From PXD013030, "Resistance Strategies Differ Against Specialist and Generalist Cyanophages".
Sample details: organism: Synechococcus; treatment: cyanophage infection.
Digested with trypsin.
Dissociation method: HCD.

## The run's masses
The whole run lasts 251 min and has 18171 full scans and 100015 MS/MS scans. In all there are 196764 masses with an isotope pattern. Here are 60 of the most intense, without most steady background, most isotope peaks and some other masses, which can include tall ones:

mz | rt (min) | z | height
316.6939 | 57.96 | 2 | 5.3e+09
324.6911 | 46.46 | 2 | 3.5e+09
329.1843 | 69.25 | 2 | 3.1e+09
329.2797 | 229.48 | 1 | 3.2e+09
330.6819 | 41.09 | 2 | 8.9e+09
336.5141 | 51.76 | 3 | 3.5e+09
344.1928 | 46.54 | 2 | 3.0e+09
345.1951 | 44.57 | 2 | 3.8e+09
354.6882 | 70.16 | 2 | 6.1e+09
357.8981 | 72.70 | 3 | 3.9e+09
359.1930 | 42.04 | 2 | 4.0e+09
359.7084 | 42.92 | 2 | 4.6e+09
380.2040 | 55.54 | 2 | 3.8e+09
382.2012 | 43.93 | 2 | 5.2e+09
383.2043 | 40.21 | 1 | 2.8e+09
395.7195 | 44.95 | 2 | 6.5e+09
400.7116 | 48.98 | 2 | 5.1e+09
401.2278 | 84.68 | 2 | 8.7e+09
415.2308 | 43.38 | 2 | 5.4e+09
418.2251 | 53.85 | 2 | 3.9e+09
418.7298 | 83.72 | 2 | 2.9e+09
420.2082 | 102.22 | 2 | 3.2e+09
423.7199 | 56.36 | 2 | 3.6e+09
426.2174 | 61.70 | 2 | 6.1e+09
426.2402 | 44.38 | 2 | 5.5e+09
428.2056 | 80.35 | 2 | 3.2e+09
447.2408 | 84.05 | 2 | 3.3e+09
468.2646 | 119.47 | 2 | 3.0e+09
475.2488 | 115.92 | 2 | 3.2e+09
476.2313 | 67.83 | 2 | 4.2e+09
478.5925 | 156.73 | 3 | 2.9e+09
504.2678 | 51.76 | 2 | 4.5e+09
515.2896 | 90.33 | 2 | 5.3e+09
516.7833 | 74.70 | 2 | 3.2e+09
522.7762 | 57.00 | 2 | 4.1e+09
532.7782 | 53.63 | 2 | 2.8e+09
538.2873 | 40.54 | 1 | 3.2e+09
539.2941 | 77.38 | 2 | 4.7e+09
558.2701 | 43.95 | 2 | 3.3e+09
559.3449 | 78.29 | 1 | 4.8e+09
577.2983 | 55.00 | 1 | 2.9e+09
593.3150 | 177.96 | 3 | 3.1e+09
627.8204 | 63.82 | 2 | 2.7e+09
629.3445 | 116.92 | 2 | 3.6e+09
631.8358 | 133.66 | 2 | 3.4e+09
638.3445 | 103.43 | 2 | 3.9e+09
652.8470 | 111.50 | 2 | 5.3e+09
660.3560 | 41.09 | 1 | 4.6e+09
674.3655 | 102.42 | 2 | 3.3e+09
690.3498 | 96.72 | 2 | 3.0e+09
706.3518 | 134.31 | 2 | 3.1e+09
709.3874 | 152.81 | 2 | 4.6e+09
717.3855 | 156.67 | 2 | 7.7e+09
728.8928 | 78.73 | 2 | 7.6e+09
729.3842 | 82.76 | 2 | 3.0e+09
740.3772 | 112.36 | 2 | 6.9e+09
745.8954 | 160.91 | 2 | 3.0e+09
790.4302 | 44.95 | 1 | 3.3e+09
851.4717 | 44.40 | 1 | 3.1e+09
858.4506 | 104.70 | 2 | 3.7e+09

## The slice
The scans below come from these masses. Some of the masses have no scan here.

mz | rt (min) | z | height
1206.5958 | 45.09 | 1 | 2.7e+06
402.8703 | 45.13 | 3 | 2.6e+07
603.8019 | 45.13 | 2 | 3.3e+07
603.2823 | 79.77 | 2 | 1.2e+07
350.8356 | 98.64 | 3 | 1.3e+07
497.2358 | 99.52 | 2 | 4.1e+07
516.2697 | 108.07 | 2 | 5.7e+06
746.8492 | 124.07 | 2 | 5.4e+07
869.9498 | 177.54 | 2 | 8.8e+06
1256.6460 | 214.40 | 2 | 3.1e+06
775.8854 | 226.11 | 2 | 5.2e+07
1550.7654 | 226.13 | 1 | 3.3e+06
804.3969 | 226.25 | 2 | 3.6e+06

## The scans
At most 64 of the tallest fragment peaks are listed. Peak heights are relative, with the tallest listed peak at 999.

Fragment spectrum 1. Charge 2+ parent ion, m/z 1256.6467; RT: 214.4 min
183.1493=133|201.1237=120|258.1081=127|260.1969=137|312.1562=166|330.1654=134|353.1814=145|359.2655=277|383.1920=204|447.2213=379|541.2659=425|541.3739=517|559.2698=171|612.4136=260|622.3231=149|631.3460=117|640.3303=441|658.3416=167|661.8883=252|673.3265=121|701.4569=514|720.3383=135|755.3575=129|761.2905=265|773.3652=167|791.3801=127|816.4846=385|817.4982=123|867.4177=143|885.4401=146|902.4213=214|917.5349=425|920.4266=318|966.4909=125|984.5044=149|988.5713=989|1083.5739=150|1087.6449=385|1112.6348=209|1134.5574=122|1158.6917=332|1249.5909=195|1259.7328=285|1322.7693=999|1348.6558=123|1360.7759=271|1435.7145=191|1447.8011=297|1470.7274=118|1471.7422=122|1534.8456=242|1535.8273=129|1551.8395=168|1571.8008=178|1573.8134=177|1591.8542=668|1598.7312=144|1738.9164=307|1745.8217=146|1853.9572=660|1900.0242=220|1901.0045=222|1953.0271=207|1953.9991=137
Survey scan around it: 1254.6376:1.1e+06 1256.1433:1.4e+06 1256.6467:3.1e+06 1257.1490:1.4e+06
Sequence: not identified

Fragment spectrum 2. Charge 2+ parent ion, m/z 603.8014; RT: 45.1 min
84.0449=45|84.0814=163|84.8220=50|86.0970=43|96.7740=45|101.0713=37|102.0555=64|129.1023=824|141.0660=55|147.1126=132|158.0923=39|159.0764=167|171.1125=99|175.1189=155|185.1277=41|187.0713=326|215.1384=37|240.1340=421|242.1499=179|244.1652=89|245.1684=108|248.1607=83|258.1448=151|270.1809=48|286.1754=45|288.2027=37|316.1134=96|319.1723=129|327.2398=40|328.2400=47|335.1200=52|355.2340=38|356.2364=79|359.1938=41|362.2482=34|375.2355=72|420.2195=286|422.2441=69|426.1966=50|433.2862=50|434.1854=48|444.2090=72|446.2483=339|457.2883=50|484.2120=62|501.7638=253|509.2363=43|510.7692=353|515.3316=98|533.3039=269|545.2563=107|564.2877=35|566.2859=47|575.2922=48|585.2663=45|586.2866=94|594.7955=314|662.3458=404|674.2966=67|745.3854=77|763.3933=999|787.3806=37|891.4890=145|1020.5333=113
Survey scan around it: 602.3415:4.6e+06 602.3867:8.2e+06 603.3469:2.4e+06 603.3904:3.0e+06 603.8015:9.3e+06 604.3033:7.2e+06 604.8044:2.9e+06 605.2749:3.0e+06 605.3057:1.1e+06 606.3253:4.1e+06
Sequence: GEEKTEITGSR (almost certain)
Fragment assignments:
84.0449,immonium E-H2O
84.0814,immonium K-NH3
86.0970,immonium L/I
102.0555,immonium E
158.0923,y1-NH3
159.0764,a2
175.1189,y1
187.0713,b2
215.1384,int. IT
240.1340,int. EK-H2O
258.1448,int. EK
316.1134,b3
319.1723,y3
359.1938,int. EKT
420.2195,y4
426.1966,b4-H2O
444.2090,b4
446.2483,y8 2+
501.7638,y9-H2O 2+
510.7692,y9 2+
533.3039,y5
545.2563,b5
566.2859,y10-H2O 2+
575.2922,y10 2+
594.7955,precursor-H2O 2+
662.3458,y6
674.2966,b6
745.3854,y7-H2O
763.3933,y7
787.3806,b7
891.4890,y8
1020.5333,y9

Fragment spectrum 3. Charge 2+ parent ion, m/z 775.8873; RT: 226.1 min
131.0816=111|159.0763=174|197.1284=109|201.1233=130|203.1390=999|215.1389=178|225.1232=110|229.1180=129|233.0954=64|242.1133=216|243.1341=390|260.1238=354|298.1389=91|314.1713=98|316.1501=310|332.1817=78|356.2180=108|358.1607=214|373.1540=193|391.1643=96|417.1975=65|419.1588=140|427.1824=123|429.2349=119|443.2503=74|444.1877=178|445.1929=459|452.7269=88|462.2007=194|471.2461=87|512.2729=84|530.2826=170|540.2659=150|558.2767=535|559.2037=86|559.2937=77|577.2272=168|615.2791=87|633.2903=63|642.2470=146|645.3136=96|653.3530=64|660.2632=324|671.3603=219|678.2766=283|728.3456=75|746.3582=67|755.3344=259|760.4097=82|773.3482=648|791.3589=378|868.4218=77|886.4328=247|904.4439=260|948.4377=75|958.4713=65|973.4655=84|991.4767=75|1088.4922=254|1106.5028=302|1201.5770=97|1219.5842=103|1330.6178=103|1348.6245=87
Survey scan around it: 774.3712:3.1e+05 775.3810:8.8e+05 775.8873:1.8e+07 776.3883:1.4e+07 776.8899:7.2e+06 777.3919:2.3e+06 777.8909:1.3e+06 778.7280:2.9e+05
Sequence: SATMADTILSDLELA (almost certain)
Fragment assignments:
131.0816,a2
159.0763,b2
197.1284,int. TI-H2O
201.1233,int. LS
203.1390,y2
215.1389,int. TI
225.1232,int. LE-H2O
229.1180,int. DL
233.0954,int. TM
242.1133,b3-H2O
243.1341,int. LE
260.1238,b3
298.1389,int. LSD-H2O
314.1713,y3-H2O
316.1501,int. LSD
332.1817,y3
356.2180,int. LEL
358.1607,int. DLE
373.1540,b4-H2O
391.1643,b4
419.1588,int. TMAD
429.2349,int. ILSD
443.2503,int. DTIL
444.1877,b5-H2O
445.1929,int. SDLE
462.2007,b5
471.2461,int. DLEL
577.2272,b6
660.2632,b7-H2O
678.2766,b7
760.4097,y7
773.3482,b8-H2O
791.3589,b8
886.4328,b9-H2O
904.4439,b9
973.4655,b10-H2O
991.4767,b10
1088.4922,b11-H2O
1106.5028,b11
1201.5770,b12-H2O
1219.5842,b12
1330.6178,b13-H2O
1348.6245,b13

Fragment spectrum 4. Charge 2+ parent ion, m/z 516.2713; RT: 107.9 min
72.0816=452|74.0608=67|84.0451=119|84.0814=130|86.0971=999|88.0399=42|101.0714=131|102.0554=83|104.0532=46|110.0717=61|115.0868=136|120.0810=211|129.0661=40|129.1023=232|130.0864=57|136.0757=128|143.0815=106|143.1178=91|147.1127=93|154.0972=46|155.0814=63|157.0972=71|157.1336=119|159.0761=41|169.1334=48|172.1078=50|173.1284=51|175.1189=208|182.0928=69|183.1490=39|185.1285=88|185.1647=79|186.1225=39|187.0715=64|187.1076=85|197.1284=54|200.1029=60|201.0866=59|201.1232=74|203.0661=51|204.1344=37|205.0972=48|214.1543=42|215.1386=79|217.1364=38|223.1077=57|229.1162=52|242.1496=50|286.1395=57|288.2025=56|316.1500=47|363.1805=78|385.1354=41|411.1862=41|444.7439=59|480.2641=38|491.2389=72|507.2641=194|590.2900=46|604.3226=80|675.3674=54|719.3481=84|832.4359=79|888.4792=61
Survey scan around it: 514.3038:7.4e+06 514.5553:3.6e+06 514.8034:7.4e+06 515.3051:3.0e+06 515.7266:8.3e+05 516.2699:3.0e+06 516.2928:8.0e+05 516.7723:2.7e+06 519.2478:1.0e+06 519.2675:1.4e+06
Sequence: QALDLQGMR (almost certain)
Fragment assignments:
84.0451,immonium Q-NH3
86.0971,immonium L/I
88.0399,immonium D
101.0714,a1
104.0532,immonium M
172.1078,a2
175.1189,y1
182.0928,b2-H2O
200.1029,b2
363.1805,y3
411.1862,b4-NH3
491.2389,y4
507.2641,precursor-H2O 2+
604.3226,y5
719.3481,y6
832.4359,y7

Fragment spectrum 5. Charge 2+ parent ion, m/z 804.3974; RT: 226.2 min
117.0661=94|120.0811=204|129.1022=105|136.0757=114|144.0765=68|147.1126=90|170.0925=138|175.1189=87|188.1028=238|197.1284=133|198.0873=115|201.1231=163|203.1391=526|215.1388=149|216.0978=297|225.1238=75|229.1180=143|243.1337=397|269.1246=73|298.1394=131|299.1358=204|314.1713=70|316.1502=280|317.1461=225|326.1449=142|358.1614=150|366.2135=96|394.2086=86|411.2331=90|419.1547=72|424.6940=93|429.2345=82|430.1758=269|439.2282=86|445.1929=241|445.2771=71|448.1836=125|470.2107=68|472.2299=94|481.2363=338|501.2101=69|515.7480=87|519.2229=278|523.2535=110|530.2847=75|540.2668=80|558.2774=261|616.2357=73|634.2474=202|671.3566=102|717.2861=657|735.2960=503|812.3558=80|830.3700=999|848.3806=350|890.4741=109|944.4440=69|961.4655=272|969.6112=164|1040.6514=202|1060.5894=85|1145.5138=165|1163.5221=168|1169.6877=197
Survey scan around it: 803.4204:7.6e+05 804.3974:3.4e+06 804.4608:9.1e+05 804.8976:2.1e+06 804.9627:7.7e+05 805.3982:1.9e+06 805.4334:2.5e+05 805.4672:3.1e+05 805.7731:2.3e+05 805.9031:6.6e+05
Compared with scan 3, this peptide measures about 57.02 Da heavier. Shared peaks include that scan's y2. Shifted by that mass: that scan's b2 to 216.0978, b3 to 317.1461, b4 to 448.1836, b5 to 519.2229, b6 to 634.2474.
Sequence: (cam)-SATMADTILSDLELA (more likely than not)
Fragment assignments:
117.0661,a1
188.1028,a2
197.1284,int. TI-H2O
198.0873,b2-H2O
201.1231,int. LS
203.1391,y2
215.1388,int. TI
216.0978,b2
225.1238,int. LE-H2O
229.1180,int. DL
243.1337,int. LE
298.1394,int. LSD-H2O
299.1358,b3-H2O
314.1713,y3-H2O
316.1502,int. LSD
317.1461,b3
358.1614,int. DLE
429.2345,int. ILSD
430.1758,b4-H2O
445.1929,int. SDLE
448.1836,b4
501.2101,b5-H2O
519.2229,b5
616.2357,b6-H2O
634.2474,b6
717.2861,b7-H2O
735.2960,b7
830.3700,b8-H2O
848.3806,b8
961.4655,b9
1145.5138,b11-H2O
1163.5221,b11

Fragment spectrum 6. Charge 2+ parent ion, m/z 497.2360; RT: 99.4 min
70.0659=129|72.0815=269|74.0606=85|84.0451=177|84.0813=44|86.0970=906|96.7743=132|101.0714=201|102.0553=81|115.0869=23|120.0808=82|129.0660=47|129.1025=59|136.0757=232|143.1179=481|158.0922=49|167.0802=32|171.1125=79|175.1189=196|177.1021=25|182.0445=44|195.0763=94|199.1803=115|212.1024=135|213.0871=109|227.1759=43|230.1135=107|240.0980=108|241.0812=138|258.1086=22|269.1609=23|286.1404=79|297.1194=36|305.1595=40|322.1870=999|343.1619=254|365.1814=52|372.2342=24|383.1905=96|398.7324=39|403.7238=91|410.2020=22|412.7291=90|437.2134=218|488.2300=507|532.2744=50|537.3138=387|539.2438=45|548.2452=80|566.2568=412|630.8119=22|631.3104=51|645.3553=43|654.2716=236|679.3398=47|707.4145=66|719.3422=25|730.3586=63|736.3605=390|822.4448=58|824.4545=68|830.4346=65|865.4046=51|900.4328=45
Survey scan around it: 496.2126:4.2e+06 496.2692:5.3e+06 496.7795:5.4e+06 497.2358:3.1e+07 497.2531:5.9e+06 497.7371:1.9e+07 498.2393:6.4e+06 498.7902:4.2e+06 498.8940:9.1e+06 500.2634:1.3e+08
Sequence: QEGLEDFR (almost certain)
Fragment assignments:
84.0451,immonium E-H2O
86.0970,immonium L/I
101.0714,a1
102.0553,immonium E
120.0808,immonium F
143.1179,int. GL-CO
158.0922,y1-NH3
171.1125,int. GL
175.1189,y1
230.1135,a2
240.0980,b2-H2O
241.0812,b2-NH3
258.1086,b2
297.1194,b3-H2O
305.1595,y2-NH3
322.1870,y2
410.2020,b4-H2O
437.2134,y3
488.2300,precursor-H2O 2+
539.2438,b5-H2O
548.2452,y4-H2O
566.2568,y4
654.2716,b6-H2O
679.3398,y5
719.3422,y6-NH3
736.3605,y6
865.4046,y7

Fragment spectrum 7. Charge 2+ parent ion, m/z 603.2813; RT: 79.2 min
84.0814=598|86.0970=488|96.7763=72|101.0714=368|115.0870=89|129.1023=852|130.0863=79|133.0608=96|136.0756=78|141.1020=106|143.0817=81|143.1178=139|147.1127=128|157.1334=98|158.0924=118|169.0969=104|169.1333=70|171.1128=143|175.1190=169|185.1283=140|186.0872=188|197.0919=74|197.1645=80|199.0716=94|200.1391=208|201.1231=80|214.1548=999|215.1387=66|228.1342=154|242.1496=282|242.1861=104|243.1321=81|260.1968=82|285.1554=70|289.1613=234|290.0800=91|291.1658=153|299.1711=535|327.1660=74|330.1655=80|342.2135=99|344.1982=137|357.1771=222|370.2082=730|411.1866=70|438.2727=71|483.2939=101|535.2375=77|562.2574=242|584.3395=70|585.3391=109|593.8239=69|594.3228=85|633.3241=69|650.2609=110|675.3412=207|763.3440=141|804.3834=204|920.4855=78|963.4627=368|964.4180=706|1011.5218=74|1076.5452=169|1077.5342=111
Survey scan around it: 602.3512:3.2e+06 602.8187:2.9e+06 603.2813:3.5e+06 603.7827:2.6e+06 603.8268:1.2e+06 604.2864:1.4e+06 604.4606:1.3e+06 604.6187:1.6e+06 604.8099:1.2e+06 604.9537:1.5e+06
Sequence: (cam)-ALC(cam)ELSADNR (more likely than not)
Fragment assignments:
86.0970,immonium L/I
101.0714,a1
158.0924,y1-NH3
175.1190,y1
214.1548,a2
242.1496,b2
289.1613,y2
330.1655,int. ELS
562.2574,y5
675.3412,y6
804.3834,y7
964.4180,y8

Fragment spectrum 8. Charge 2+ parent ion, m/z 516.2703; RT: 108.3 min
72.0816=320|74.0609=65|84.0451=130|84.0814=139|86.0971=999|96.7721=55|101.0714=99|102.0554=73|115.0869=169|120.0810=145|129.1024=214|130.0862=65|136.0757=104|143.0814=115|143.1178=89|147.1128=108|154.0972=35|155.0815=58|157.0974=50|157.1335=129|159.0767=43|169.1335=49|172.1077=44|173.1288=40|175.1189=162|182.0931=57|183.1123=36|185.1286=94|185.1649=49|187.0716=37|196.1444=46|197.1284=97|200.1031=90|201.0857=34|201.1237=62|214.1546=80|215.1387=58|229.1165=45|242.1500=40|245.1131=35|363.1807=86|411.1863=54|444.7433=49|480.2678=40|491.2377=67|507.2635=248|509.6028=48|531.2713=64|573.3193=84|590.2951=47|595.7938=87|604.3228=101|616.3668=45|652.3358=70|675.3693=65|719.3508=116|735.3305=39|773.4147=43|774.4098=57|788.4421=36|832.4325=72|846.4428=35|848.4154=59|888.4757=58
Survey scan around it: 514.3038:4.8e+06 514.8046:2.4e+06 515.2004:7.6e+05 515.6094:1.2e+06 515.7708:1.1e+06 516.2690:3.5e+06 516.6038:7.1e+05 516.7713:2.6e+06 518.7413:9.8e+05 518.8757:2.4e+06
Same precursor as scan 4 and at about the same time. The peaks in common include scan 4's b2, y1, y3, y4, y5, y6 and y7.
Sequence: QALDLQGMR (almost certain)
Fragment assignments:
84.0451,immonium Q-NH3
86.0971,immonium L/I
101.0714,a1
172.1077,a2
175.1189,y1
182.0931,b2-H2O
200.1031,b2
363.1807,y3
411.1863,b4-NH3
491.2377,y4
507.2635,precursor-H2O 2+
604.3228,y5
652.3358,b6-NH3
719.3508,y6
832.4325,y7

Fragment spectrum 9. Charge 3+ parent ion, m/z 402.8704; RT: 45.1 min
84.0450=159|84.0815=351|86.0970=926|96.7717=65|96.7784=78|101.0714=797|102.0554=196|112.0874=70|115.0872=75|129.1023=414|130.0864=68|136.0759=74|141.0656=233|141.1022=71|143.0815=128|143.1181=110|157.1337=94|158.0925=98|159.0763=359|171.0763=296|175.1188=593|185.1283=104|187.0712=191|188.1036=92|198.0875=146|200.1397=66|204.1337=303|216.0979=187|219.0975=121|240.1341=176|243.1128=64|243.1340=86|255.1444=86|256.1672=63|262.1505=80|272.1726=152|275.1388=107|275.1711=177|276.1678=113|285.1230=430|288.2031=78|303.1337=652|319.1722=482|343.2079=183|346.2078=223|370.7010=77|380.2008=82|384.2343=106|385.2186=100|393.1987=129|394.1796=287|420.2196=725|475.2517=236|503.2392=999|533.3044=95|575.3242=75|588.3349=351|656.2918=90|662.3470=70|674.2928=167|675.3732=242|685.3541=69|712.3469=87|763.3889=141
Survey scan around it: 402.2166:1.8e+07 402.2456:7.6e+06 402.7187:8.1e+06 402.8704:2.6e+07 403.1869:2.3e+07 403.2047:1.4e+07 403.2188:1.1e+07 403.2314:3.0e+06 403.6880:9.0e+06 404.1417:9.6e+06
The same neutral mass as scan 2, at another charge and at about the same time. The peaks in common include scan 2's b2, b6, y1, y3, y4, y5, y6 and y7.
Sequence: GEEKTEITGSR (almost certain)
Fragment assignments:
84.0450,immonium E-H2O
84.0815,immonium K-NH3
86.0970,immonium L/I
102.0554,immonium E
112.0874,immonium R-NH3
158.0925,y1-NH3
159.0763,a2
175.1188,y1
187.0712,b2
262.1505,y2
319.1722,y3
420.2196,y4
533.3044,y5
656.2918,b6-H2O
662.3470,y6
674.2928,b6
763.3889,y7

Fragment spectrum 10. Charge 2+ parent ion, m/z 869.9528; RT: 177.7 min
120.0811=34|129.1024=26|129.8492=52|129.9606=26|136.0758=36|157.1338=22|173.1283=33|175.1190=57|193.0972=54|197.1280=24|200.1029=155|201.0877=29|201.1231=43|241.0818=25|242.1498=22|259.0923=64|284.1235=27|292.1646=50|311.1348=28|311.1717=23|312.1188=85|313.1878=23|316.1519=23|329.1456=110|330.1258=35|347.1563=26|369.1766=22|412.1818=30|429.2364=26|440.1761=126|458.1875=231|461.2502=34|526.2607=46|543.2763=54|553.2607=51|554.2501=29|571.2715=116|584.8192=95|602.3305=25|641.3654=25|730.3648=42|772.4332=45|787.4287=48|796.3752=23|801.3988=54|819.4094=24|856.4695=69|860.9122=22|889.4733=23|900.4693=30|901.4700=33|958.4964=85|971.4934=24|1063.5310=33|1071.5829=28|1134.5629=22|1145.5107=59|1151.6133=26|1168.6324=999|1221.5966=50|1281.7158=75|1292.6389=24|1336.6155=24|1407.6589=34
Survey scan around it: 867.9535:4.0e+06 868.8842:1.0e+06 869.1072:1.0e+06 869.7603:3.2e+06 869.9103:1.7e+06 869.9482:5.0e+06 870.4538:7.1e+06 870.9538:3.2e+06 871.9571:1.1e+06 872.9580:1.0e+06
Sequence: EEAQIPLGEAVNEALR (almost certain)
Fragment assignments:
175.1190,y1
200.1029,int. AQ
201.0877,int. EA
241.0818,b2-H2O
242.1498,int. QI
259.0923,b2
311.1348,int. EAQ-H2O
312.1188,b3-H2O
313.1878,int. AQI
329.1456,int. EAQ
330.1258,b3
440.1761,b4-H2O
458.1875,b4
543.2763,a5
553.2607,b5-H2O
554.2501,b5-NH3
571.2715,b5
584.8192,y11 2+
602.3305,y5
641.3654,y12 2+
772.4332,y7
901.4700,y8
958.4964,y9
1071.5829,y10
1151.6133,y11-NH3
1168.6324,y11
1281.7158,y12

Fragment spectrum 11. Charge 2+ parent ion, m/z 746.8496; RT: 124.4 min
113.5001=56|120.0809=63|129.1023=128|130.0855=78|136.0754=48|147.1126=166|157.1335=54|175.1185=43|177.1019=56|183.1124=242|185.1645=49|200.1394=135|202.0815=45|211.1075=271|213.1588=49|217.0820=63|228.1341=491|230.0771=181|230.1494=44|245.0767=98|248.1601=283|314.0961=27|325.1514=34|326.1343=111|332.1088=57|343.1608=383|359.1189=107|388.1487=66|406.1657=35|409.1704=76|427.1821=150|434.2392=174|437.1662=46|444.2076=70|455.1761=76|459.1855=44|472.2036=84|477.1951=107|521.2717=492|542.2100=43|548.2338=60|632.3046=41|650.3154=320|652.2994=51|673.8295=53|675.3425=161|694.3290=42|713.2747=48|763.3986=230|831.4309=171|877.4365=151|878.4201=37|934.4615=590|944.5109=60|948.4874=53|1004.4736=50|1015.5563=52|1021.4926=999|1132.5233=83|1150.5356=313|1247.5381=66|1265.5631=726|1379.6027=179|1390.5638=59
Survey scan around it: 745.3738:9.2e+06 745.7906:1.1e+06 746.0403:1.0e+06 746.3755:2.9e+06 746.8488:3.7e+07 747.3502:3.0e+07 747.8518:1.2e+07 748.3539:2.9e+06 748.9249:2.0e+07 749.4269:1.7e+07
Sequence: LNDESGNLESWTK (almost certain)
Fragment assignments:
129.1023,y1-H2O
130.0855,y1-NH3
147.1126,y1
200.1394,a2
202.0815,int. ND-CO
211.1075,b2-NH3
217.0820,int. ES
228.1341,b2
230.0771,int. ND
230.1494,y2-H2O
245.0767,int. DE
248.1601,y2
314.0961,int. DES-H2O
325.1514,b3-H2O
326.1343,b3-NH3
332.1088,int. DES
343.1608,b3
359.1189,int. NDE
388.1487,int. ESGN
434.2392,y3
444.2076,a4
455.1761,b4-NH3
472.2036,b4
521.2717,y4
542.2100,b5-NH3
632.3046,y5-H2O
650.3154,y5
713.2747,b7-NH3
763.3986,y6
877.4365,y7
934.4615,y8
1004.4736,y9-NH3
1021.4926,y9
1132.5233,y10-H2O
1150.5356,y10
1265.5631,y11
1379.6027,y12

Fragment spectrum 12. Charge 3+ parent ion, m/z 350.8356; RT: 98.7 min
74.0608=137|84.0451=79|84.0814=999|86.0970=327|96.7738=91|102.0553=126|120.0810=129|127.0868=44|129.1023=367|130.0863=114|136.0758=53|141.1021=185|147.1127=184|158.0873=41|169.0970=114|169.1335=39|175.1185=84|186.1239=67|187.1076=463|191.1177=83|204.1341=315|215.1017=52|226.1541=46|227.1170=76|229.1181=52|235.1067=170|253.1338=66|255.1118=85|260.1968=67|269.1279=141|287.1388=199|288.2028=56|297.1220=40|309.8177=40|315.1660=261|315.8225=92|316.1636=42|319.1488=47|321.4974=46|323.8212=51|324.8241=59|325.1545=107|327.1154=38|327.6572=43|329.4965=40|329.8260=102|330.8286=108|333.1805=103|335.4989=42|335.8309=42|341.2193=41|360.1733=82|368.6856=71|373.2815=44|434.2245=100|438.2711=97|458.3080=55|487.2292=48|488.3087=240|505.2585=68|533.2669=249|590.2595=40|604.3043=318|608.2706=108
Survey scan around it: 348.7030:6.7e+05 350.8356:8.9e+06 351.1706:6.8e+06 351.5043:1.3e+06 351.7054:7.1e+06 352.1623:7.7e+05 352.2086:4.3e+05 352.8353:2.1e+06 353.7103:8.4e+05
Sequence: unidentified

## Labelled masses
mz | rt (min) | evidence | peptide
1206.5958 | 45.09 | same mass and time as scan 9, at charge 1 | GEEKTEITGSR
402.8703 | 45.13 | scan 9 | GEEKTEITGSR
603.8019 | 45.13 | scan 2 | GEEKTEITGSR
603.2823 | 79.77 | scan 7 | (cam)-ALC(cam)ELSADNR (uncertain)
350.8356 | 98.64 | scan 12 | unassigned
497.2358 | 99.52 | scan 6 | QEGLEDFR
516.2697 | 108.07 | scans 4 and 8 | QALDLQGMR
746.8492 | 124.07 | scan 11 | LNDESGNLESWTK
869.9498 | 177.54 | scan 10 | EEAQIPLGEAVNEALR
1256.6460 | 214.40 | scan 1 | unassigned
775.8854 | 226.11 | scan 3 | SATMADTILSDLELA
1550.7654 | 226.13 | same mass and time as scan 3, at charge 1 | SATMADTILSDLELA
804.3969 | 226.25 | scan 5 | (cam)-SATMADTILSDLELA (uncertain)